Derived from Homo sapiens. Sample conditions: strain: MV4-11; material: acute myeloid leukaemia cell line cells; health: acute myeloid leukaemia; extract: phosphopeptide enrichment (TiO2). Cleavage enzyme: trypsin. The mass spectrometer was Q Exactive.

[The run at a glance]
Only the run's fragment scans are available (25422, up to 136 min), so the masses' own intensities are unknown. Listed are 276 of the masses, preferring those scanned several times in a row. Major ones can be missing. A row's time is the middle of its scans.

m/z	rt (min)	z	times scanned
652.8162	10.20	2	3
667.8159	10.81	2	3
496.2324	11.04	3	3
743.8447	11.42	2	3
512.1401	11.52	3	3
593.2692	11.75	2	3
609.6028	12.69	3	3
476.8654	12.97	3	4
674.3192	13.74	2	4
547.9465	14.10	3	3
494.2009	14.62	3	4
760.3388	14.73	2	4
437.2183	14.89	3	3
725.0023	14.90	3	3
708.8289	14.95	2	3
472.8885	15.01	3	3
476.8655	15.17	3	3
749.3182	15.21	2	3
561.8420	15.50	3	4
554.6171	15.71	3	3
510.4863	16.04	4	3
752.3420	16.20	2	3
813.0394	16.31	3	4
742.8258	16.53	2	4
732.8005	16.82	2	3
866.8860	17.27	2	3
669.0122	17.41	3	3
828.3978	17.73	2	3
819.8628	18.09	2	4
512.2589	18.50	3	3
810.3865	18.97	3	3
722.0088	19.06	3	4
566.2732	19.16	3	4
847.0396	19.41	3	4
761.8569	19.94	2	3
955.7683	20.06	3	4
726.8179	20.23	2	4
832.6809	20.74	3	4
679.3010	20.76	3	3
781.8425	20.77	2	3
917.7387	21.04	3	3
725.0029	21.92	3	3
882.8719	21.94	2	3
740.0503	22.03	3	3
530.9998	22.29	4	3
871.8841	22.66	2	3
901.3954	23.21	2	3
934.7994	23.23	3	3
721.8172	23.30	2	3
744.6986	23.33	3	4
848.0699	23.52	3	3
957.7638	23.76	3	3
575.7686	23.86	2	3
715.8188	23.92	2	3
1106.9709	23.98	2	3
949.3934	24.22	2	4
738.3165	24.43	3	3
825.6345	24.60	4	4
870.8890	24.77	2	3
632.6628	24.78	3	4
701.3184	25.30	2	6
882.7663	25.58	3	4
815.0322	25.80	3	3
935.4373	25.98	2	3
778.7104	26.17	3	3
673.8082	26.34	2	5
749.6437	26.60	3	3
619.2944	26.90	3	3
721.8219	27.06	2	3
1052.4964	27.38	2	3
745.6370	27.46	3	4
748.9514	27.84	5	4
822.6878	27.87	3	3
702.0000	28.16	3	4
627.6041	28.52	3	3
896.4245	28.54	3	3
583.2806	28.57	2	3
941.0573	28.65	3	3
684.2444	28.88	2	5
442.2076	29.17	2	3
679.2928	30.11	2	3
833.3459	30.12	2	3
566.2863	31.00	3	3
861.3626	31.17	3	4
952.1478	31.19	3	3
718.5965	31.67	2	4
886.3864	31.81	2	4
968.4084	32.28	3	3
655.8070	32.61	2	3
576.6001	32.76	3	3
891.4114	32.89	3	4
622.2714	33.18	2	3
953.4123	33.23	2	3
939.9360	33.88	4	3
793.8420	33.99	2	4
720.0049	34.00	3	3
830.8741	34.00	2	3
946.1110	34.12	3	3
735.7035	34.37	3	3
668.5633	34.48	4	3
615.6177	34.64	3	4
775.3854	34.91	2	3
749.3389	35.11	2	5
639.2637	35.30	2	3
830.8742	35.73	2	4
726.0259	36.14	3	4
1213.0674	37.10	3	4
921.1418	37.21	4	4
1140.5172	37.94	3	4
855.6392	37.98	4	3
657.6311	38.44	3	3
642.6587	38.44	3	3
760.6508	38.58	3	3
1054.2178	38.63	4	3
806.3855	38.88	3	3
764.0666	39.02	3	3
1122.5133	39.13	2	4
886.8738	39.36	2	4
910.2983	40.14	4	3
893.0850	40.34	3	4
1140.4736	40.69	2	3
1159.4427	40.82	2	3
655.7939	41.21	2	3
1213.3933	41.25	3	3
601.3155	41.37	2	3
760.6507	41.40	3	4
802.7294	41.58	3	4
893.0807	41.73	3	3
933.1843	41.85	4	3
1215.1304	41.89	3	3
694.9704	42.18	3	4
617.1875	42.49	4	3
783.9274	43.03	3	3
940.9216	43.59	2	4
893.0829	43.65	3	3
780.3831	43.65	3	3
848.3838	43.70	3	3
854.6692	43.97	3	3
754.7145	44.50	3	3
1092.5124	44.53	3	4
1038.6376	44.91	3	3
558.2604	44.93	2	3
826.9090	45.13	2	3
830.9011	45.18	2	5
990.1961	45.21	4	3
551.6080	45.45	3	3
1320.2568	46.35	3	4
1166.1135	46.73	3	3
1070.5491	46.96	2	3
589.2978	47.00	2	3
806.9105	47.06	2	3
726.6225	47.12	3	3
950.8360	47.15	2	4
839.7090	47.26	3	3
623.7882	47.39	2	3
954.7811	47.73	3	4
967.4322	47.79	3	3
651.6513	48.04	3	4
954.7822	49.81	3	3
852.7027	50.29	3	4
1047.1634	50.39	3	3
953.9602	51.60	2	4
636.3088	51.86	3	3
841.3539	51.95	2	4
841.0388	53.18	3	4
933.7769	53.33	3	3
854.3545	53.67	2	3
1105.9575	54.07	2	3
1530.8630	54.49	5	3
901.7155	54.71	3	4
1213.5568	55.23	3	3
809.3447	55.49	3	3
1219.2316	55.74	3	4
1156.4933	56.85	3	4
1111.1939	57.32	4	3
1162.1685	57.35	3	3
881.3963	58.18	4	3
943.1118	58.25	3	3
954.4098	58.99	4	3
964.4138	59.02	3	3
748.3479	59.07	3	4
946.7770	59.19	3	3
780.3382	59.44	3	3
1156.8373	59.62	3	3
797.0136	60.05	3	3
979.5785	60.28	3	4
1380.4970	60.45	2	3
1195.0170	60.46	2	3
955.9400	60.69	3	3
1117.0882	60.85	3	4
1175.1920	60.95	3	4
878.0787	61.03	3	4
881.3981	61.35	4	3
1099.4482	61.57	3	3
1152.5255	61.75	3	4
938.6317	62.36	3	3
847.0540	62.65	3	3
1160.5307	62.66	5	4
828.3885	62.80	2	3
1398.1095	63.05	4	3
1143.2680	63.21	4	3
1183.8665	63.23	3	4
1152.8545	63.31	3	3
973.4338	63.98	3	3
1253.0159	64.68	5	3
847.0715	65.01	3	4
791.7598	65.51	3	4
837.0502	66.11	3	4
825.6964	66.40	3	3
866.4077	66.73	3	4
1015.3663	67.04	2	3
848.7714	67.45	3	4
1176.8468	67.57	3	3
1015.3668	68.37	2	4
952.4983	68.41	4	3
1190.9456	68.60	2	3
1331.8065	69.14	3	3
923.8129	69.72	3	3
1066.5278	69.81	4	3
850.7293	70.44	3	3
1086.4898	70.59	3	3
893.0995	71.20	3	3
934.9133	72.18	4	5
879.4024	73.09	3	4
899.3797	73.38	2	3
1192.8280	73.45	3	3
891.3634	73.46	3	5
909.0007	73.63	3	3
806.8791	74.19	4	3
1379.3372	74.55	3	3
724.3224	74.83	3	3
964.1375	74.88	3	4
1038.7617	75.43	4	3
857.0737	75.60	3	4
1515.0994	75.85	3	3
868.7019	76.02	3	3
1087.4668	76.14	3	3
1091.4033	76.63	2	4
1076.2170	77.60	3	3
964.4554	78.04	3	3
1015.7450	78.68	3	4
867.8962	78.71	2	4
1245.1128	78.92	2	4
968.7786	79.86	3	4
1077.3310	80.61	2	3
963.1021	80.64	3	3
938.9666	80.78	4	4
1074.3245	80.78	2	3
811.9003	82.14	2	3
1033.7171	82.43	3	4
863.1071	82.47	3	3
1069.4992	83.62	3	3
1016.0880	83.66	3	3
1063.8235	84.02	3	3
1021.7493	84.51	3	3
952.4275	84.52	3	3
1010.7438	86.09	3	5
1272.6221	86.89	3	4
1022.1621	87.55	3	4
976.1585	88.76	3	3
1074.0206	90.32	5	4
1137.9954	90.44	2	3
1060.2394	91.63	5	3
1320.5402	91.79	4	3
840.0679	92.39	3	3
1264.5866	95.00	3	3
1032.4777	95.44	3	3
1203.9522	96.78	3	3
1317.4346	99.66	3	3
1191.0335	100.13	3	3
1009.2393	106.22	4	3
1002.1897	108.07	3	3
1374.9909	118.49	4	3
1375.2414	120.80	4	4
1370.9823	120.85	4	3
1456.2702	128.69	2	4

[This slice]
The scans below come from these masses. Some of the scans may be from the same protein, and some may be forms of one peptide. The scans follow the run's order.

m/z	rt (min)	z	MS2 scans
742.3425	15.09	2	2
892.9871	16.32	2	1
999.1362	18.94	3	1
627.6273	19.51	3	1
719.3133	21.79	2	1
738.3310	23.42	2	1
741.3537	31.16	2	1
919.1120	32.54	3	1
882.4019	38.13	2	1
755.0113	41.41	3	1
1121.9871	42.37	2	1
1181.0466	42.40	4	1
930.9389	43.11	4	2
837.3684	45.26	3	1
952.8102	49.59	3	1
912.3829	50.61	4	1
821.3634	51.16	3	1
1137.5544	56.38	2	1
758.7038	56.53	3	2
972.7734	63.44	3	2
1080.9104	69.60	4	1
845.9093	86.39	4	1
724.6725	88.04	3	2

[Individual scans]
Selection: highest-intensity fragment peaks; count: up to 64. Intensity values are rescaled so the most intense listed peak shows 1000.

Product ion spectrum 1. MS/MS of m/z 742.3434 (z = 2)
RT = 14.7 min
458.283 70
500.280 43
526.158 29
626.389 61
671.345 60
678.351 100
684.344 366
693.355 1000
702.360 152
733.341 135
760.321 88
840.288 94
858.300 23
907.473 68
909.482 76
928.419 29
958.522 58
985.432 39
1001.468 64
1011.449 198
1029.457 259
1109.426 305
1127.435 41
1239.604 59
Peptide call: RS[+79.9663]SDTSGSPATPLK (confidence 45%); RSS[+79.9663]DTSGSPATPLK (confidence 35%)
Labelled peaks (first sequence):
- 526.158: b4+
- 626.389: y6+
- 693.355: parent-H3PO4++
- 733.341: parent-H2O++
- 760.321: b8-H3PO4+
- 840.288: b8-H2O+
- 858.300: b8+
- 928.419: b10-H3PO4+
- 958.522: y10+
- 1029.457: b11-H3PO4+
- 1109.426: b11-H2O+
- 1127.435: b11+
- 1239.604: b13-H3PO4+

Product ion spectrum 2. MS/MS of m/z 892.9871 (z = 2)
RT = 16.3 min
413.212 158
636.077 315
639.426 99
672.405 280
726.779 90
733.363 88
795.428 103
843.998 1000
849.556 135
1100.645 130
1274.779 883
Peptide call: TNKS[+79.9663]PEAKPLPGKLPK (confidence 90%)
Labelled peaks:
- 413.212: b4-H3PO4+
- 639.426: y6+
- 672.405: y13-H3PO4++
- 843.998: parent-H3PO4++
- 849.556: y8+
- 1274.779: y12+

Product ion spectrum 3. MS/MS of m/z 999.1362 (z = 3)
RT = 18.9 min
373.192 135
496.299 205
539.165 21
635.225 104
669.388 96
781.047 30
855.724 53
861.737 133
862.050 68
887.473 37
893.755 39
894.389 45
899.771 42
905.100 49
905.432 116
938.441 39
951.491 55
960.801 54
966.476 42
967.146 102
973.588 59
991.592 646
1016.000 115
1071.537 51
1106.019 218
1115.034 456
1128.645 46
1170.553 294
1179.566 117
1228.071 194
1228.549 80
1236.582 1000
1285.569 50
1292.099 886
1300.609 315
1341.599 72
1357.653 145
Peptide call: ALIQDQS[+79.9663]EEEEEEEKHPPKPAKPEK (confidence 90%)
Labelled peaks:
- 496.299: y9++
- 669.388: y6+
- 951.491: y16++
- 966.476: parent-H3PO4+++
- 973.588: y9-H2O+
- 991.592: y9+
- 1016.000: y17++
- 1071.537: y18-H2O++
- 1115.034: b19-H3PO4++
- 1128.645: y10+
- 1228.071: y20++
- 1236.582: y21-H3PO4++
- 1285.569: y21++
- 1300.609: y22-H3PO4++

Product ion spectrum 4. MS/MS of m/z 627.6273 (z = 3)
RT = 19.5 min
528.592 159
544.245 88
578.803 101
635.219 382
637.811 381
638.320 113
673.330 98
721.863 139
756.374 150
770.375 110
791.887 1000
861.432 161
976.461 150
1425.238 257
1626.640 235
Peptide call: SLAS[+79.9663]PAGLQDGSAQHHPK (confidence 90%)
Labelled peaks:
- 544.245: y10-NH3++
- 637.811: y12++
- 673.330: y13++
- 721.863: y14++
- 756.374: y15-H3PO4++
- 770.375: b16-H3PO4++
- 791.887: y16-H3PO4++
- 861.432: y8+
- 976.461: y9+

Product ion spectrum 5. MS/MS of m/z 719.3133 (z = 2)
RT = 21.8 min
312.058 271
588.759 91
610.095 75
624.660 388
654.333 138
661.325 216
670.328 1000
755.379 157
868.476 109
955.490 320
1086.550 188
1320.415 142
Peptide call: S[+79.9663]PSMSLTGHSTPR (confidence 75%); SPS[+79.9663]MSLTGHSTPR (confidence 15%)
Labelled peaks (first sequence):
- 654.333: y6+
- 670.328: parent-H3PO4++
- 755.379: y7+
- 868.476: y8+
- 955.490: y9+
- 1086.550: y10+

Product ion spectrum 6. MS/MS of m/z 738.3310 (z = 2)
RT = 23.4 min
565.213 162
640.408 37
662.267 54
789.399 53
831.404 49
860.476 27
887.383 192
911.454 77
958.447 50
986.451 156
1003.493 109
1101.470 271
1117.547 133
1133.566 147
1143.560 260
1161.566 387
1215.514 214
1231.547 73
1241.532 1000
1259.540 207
Peptide call: SRS[+79.9663]PGPPQVDGTPT (confidence 80%); S[+79.9663]RSPGPPQVDGTPT (confidence 10%)
Labelled peaks (first sequence):
- 565.213: b5+
- 662.267: b6+
- 789.399: b8-H3PO4+
- 887.383: b8+
- 911.454: y9+
- 958.447: a9+
- 986.451: b9+
- 1003.493: b10-H3PO4+
- 1101.470: b10+
- 1161.566: b12-H3PO4+
- 1215.514: y12-NH3+
- 1231.547: a12+
- 1241.532: b12-H2O+
- 1259.540: b12+

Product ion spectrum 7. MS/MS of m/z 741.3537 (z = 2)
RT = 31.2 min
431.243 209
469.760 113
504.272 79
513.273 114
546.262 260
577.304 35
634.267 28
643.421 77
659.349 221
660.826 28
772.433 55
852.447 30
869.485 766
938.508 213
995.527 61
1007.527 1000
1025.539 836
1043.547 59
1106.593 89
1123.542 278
Peptide call: TSAVSS[+79.9663]PLLDQQR (confidence 98%)
Labelled peaks:
- 469.760: y8-H3PO4++
- 513.273: y9-H3PO4++
- 546.262: y4+
- 659.349: y5+
- 772.433: y6+
- 869.485: y7+
- 938.508: y8-H3PO4+
- 1025.539: y9-H3PO4+

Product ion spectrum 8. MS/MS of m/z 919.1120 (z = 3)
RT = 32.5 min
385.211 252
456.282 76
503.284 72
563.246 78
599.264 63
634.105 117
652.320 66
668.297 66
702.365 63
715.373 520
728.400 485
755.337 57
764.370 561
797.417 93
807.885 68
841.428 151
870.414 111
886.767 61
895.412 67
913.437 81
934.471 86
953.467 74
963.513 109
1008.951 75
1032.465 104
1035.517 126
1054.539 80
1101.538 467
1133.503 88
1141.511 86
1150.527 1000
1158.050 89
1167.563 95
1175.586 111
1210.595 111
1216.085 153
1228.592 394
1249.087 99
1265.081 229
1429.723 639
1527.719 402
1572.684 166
Peptide call: VKVEPADSVESSPPSITHS[+79.9663]PQNELK (confidence 90%)
Labelled peaks:
- 456.282: b4+
- 503.284: y4+
- 599.264: PADSVE internal
- 715.373: y13-H3PO4++
- 728.400: y6+
- 764.370: y13++
- 797.417: y7-H3PO4+
- 807.885: y14++
- 913.437: parent-NH3+++
- 934.471: y8-H3PO4+
- 1008.951: y18++
- 1032.465: y8+
- 1035.517: y9-H3PO4+
- 1054.539: b10+
- 1101.538: y21-H3PO4++
- 1133.503: y9+
- 1141.511: y21-H2O++
- 1150.527: y21++
- 1210.595: b12-H2O+
- 1228.592: b12+
- 1429.723: y13-H3PO4+
- 1527.719: y13+

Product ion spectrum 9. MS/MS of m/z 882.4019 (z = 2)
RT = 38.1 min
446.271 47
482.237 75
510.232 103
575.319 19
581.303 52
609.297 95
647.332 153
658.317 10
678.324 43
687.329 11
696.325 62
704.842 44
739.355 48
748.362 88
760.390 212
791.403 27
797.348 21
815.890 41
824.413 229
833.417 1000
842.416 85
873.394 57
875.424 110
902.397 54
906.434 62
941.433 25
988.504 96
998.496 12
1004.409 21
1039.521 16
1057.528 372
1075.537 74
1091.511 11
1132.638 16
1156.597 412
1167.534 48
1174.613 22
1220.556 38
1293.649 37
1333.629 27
Peptide call: GLSDHVS[+79.9663]LDGQELGTR (confidence 99%)
Labelled peaks:
- 446.271: y4+
- 482.237: b10-H3PO4++
- 510.232: b5+
- 575.319: y5+
- 581.303: a6+
- 609.297: b6+
- 647.332: y12-H3PO4++
- 678.324: b7-H3PO4+
- 696.325: y12++
- 704.842: y13-H3PO4++
- 748.362: y14-H3PO4++
- 760.390: y7+
- 791.403: b8-H3PO4+
- 797.348: y14++
- 833.417: parent-H3PO4++
- 873.394: parent-H2O++
- 875.424: y8+
- 906.434: b9-H3PO4+
- 988.504: y9+
- 1004.409: b9+
- 1057.528: y10-H3PO4+
- 1091.511: b11-H3PO4+
- 1156.597: y11-H3PO4+
- 1220.556: b12-H3PO4+
- 1293.649: y12-H3PO4+
- 1333.629: b13-H3PO4+

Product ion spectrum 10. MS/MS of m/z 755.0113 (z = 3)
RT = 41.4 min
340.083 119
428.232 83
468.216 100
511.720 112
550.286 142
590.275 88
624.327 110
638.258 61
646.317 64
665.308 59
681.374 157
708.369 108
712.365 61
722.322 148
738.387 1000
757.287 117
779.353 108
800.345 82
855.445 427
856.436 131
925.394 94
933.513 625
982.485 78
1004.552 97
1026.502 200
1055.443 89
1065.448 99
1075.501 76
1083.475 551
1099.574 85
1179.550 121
Peptide call: ASPAPSDSSPGEPFVGGPVSS[+79.9663]PR selected as M+1 (confidence 65%); ASPAPSDSSPGEPFVGGPVS[+79.9663]SPR selected as M+1 (confidence 20%)
Labelled peaks (first sequence):
- 428.232: y4-H3PO4+
- 468.216: y9++
- 590.275: y11++
- 681.374: y7-H3PO4+
- 722.322: y6+
- 738.387: y8-H3PO4+
- 779.353: y7+
- 800.345: b9+
- 1065.448: b12-H2O+
- 1083.475: b12+
- 1179.550: y11+

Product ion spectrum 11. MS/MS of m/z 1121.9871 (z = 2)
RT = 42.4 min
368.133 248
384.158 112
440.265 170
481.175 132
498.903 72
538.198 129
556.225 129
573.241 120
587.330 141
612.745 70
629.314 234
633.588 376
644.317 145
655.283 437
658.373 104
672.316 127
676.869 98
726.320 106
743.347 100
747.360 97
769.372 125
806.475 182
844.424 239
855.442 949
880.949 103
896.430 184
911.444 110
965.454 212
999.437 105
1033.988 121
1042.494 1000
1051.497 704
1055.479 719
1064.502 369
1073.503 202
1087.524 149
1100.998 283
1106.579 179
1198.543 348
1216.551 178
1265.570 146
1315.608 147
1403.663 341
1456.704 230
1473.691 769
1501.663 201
Peptide call: none found

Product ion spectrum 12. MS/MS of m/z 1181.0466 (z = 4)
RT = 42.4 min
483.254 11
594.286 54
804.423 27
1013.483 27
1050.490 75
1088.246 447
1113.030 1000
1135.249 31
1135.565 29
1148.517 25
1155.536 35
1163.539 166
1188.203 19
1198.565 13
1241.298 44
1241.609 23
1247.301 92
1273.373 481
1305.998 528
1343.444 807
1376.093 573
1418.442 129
Peptide call: no confident match

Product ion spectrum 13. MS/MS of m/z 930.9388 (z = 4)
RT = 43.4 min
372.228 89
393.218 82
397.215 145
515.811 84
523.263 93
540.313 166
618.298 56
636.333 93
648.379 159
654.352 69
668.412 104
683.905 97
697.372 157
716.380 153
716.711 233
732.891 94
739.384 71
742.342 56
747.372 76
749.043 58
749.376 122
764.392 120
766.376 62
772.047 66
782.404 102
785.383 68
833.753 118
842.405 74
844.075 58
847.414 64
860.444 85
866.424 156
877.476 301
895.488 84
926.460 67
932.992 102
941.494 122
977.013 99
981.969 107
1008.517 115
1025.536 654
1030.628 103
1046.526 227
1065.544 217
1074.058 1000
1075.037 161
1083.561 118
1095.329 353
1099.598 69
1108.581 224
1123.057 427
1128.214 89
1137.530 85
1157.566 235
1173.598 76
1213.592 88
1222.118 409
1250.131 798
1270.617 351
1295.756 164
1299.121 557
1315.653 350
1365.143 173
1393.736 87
Peptide call: QLPALDGSLMGPES[+79.9663]PPAQEEEAPVS[+79.9663]PHKKPAPQK (confidence 90%)
Labelled peaks:
- 372.228: y3+
- 393.218: b4-NH3+
- 515.811: y9++
- 540.313: y5+
- 648.379: y12-H3PO4++
- 668.412: y6+
- 683.905: y13-H3PO4++
- 697.372: y12++
- 732.891: y13++
- 749.043: y20+++
- 749.376: y20+++ 13C
- 764.392: b8-H2O+
- 782.404: b8+
- 877.476: b9-H2O+
- 895.488: b9+
- 926.460: y16++
- 941.494: y17-H3PO4++
- 977.013: y18-H3PO4++
- 981.969: y17-NH3++
- 1008.517: b10-H2O+
- 1025.536: y19-H3PO4++
- 1030.628: y9+
- 1065.544: b11-H2O+
- 1074.058: y20-H3PO4++
- 1083.561: b11+
- 1123.057: y20++
- 1157.566: y21-H3PO4++
- 1270.617: y23-H3PO4++
- 1295.756: y12-H3PO4+
- 1299.121: y24-H3PO4++
- 1393.736: y12+

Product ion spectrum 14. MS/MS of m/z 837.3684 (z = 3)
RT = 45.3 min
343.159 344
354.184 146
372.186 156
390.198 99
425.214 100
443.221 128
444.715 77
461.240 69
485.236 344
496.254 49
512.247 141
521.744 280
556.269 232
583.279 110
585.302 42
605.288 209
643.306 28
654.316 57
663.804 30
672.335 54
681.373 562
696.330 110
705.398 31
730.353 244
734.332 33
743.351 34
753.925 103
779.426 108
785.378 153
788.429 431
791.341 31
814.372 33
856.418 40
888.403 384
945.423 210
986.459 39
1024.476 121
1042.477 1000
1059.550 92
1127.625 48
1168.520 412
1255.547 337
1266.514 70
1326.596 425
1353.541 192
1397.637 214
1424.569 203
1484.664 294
Peptide call: no reliable match

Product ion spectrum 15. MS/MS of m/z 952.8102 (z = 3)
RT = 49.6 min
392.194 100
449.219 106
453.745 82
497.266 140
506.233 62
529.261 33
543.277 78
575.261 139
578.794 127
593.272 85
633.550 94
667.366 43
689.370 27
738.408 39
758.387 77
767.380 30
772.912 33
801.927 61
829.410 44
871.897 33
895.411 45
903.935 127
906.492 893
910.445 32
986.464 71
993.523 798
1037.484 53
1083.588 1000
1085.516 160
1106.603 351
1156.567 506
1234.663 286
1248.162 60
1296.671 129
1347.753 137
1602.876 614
Peptide call: S[+79.9663]PPGAGGSPPGAAVAPSALQLSPAAAAAAAHR (confidence 95%)
Labelled peaks:
- 392.194: b5-H3PO4+
- 449.219: b6-H3PO4+
- 453.745: y10++
- 497.266: y11++
- 506.233: b7-H3PO4+
- 593.272: b8-H3PO4+
- 667.366: y7+
- 738.408: y8+
- 801.927: y17++
- 906.492: y10+
- 986.464: b13-H3PO4+
- 993.523: y11+
- 1083.588: y24++
- 1106.603: y12+
- 1156.567: b15-H3PO4+
- 1234.663: y13+
- 1248.162: y29++
- 1296.671: y30++
- 1347.753: y14+
- 1602.876: y17+

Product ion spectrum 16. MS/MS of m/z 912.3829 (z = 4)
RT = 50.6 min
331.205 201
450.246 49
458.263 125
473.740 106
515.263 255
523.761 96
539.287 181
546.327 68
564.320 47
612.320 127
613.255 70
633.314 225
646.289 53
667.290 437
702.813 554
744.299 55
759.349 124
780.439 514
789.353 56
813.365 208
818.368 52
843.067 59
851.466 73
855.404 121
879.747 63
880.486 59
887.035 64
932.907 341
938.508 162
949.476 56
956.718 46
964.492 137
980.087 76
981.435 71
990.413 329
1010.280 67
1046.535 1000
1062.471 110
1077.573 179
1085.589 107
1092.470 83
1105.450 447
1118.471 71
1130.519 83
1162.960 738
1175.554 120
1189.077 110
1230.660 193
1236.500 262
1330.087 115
Peptide call: KS[+79.9663]PYGPPPTGLFDDDDGDDDDDFFSAPHSKPSK (confidence 90%)
Labelled peaks:
- 450.246: PHSK internal
- 515.263: b5-H3PO4+
- 539.287: b11-H3PO4++
- 546.327: y5+
- 612.320: b6-H3PO4+
- 780.439: y7+
- 932.907: y17++
- 938.508: y9+
- 964.492: b10-H3PO4+
- 990.413: y18++
- 1062.471: b10+
- 1077.573: b11-H3PO4+
- 1085.589: y10+
- 1105.450: y20++
- 1162.960: y21++
- 1175.554: b11+
- 1236.500: y22++

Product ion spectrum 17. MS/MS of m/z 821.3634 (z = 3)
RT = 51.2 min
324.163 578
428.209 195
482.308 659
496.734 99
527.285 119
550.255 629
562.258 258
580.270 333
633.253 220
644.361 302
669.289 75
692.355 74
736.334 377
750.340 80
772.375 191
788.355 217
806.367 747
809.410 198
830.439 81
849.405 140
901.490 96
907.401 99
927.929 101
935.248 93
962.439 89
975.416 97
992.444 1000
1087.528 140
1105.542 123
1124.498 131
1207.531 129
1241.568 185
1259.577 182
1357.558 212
Peptide call: QQPPEPEWIGDGESTS[+79.9663]PSDKVV (confidence 45%); QQPPEPEWIGDGES[+79.9663]TSPSDKVV (confidence 10%); QQPPEPEWIGDGEST[+79.9663]SPSDKVV (confidence 5%)
Labelled peaks (first sequence):
- 527.285: PSDKV internal
- 550.255: PPEPE internal
- 562.258: b5-H2O+
- 580.270: b5+
- 644.361: y6+
- 736.334: PPEPEW internal
- 788.355: b7-H2O+
- 806.367: b7+
- 975.416: b8-NH3+
- 992.444: b8+
- 1087.528: b9-H2O+
- 1105.542: b9+
- 1259.577: b11-H2O+
- 1357.558: y13+

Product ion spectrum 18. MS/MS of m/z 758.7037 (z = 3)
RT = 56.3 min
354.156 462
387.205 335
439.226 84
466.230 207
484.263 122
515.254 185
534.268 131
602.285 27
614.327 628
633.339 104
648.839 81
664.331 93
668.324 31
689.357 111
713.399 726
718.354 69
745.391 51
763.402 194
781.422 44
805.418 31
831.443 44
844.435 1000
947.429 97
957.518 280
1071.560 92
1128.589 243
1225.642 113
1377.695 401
Peptide call: QQNLPTVTS[+79.9663]PGNLMVVQPDR (confidence 85%); QQNLPTVT[+79.9663]SPGNLMVVQPDR (confidence 10%)
Labelled peaks (first sequence):
- 387.205: y3+
- 515.254: y4+
- 614.327: y5+
- 664.331: b6-H2O+
- 713.399: y6+
- 763.402: b7-H2O+
- 781.422: b7+
- 844.435: y7+
- 957.518: y8+
- 1071.560: y9+
- 1128.589: y10+
- 1225.642: y11+

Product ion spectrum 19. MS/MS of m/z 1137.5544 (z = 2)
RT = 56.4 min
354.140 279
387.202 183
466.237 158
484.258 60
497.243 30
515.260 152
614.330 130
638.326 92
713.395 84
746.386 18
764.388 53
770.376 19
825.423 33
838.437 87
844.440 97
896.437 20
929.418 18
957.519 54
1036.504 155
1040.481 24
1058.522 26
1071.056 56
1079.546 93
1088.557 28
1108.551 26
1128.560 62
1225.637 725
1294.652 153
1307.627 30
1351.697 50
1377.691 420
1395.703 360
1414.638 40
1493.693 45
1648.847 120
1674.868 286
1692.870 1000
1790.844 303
The same neutral mass as scan 18, in a different charge state and at about the same time. Shared peaks include that scan's y3+, y4+, y5+, y6+, y7+, y8+ and y11+.
Peptide call: QQNLPTVTS[+79.9663]PGNLMVVQPDR (confidence 98%)
Labelled peaks:
- 354.140: b3-NH3+
- 387.202: y3+
- 466.237: b4-H2O+
- 484.258: b4+
- 497.243: y4-H2O+
- 515.260: y4+
- 614.330: y5+
- 713.395: y6+
- 764.388: b7-NH3+
- 844.440: y7+
- 957.519: y8+
- 1088.557: parent-H3PO4++
- 1128.560: parent-H2O++
- 1225.637: y11+
- 1294.652: y12-H3PO4+
- 1395.703: y13-H3PO4+
- 1493.693: y13+
- 1692.870: y16-H3PO4+
- 1790.844: y16+

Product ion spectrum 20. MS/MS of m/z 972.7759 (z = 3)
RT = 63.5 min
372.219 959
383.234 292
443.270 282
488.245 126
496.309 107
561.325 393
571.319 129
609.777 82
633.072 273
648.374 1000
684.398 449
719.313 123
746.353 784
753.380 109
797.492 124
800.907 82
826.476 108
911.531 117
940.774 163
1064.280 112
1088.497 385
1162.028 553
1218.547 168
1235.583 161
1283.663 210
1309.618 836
Peptide call: TVLS[+79.9663]LFDEEEDKM[+15.9949]EDQNIIQAPQK (confidence 80%); T[+79.9663]VLSLFDEEEDKM[+15.9949]EDQNIIQAPQK (confidence 10%)
Labelled peaks (first sequence):
- 372.219: y3+
- 383.234: b4-H3PO4+
- 443.270: y4+
- 496.309: b5-H3PO4+
- 571.319: y5+
- 684.398: y6+
- 797.492: y7+
- 911.531: y8+
- 1088.497: y18++
- 1162.028: y19++
- 1218.547: y20++
- 1283.663: y11+
- 1309.618: y22-H3PO4++

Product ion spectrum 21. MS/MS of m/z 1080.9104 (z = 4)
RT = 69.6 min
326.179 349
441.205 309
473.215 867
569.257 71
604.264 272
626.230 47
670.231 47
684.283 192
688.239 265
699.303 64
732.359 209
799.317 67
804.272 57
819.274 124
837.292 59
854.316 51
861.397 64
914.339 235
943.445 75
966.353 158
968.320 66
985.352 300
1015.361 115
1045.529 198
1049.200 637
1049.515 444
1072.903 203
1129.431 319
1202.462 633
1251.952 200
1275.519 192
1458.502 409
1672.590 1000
Peptide call: no reliable match

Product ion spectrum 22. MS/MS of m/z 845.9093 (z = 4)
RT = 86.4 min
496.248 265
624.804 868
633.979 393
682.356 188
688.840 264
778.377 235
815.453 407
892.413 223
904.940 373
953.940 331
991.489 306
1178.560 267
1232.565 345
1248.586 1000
Peptide call: GPQGPGGGGINVQEILTSIMGS[+79.9663]PNSHPSEELLK (confidence 45%); GPQGPGGGGINVQEILTSIMGSPNS[+79.9663]HPSEELLK (confidence 10%)
Labelled peaks (first sequence):
- 688.840: y13-H3PO4++
- 778.377: b10+
- 815.453: y7+
- 892.413: b11+
- 904.940: y17-H3PO4++
- 953.940: y17++
- 991.489: b12+
- 1248.586: b14+

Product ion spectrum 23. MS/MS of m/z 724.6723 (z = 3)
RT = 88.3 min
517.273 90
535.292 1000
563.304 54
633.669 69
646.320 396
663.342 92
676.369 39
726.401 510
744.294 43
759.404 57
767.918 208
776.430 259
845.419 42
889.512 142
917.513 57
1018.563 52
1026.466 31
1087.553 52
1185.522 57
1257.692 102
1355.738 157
Peptide call: [+42.0106]-AAASVT[+79.9663]PPGS[+79.9663]LELLQPGFSK (confidence 65%); [+42.0106]-AAAS[+79.9663]VTPPGS[+79.9663]LELLQPGFSK (confidence 20%)
Labelled peaks (first sequence):
- 517.273: y5-H2O+
- 535.292: y5+
- 646.320: y6-NH3+
- 663.342: y6+
- 726.401: y14-H3PO4++
- 759.404: y7-NH3+
- 776.430: y7+
- 889.512: y8+
- 1018.563: y9+
- 1185.522: b12-H3PO4+
- 1257.692: y12-H3PO4+

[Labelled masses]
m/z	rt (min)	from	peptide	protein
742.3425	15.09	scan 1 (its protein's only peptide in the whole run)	RS[+79.9663]SDTSGSPATPLK (only a guess)	APBB1IP, if the peptide is right (rests on one peptide)
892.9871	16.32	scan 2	TNKS[+79.9663]PEAKPLPGKLPK	NOP2
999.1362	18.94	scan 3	ALIQDQS[+79.9663]EEEEEEEKHPPKPAKPEK	ABCF1
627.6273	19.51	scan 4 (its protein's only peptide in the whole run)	SLAS[+79.9663]PAGLQDGSAQHHPK	HPS4 (rests on one peptide)
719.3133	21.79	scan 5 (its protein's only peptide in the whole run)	S[+79.9663]PSMSLTGHSTPR (site uncertain)	BAZ2B (rests on one peptide)
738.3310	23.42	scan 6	SRS[+79.9663]PGPPQVDGTPT (site uncertain)	PIK3AP1
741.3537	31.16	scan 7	TSAVSS[+79.9663]PLLDQQR	ZC3H13
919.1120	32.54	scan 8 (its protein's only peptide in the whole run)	VKVEPADSVESSPPSITHS[+79.9663]PQNELK	ZNF800 (rests on one peptide)
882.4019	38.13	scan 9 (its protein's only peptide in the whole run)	GLSDHVS[+79.9663]LDGQELGTR	SH3BP5L (rests on one peptide)
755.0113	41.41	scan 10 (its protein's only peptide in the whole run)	ASPAPSDSSPGEPFVGGPVSS[+79.9663]PR selected as M+1 (site uncertain)	PHLPP1 (rests on one peptide)
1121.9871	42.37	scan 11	no label	-
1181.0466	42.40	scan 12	no label	-
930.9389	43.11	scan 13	QLPALDGSLMGPES[+79.9663]PPAQEEEAPVS[+79.9663]PHKKPAPQK	KRI1
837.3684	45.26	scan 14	no label	-
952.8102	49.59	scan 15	S[+79.9663]PPGAGGSPPGAAVAPSALQLSPAAAAAAAHR	IRX3
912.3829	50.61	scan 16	KS[+79.9663]PYGPPPTGLFDDDDGDDDDDFFSAPHSKPSK	WASHC2A (or a close relative)
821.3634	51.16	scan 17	QQPPEPEWIGDGESTS[+79.9663]PSDKVV (only a guess)	ABCF1, if the peptide is right
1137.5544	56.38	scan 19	QQNLPTVTS[+79.9663]PGNLMVVQPDR	PIK3AP1
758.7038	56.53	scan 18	QQNLPTVTS[+79.9663]PGNLMVVQPDR (site uncertain)	PIK3AP1
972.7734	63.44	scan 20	TVLS[+79.9663]LFDEEEDKM[+15.9949]EDQNIIQAPQK (site uncertain)	WASHC2A (or a close relative)
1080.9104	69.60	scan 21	no label	-
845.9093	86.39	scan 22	GPQGPGGGGINVQEILTSIMGS[+79.9663]PNSHPSEELLK (only a guess)	PPP1R10, if the peptide is right
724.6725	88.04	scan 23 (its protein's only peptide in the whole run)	[+42.0106]-AAASVT[+79.9663]PPGS[+79.9663]LELLQPGFSK (site uncertain)	TRAF2 (rests on one peptide)

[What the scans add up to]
- Scans 6, 18 and 19: 2 peptides of Phosphoinositide 3-kinase adapter protein 1 (PIK3AP1, Q6ZUJ8). These scans cover residues 166-185 and 757-770 of its 805 residues.
- Scans 16 and 20: 2 peptides of WASH complex subunit 2A (WASHC2A, Q641Q2). These scans cover residues 440-472 and 799-822 of its 1341 residues. Each could also come from a close relative.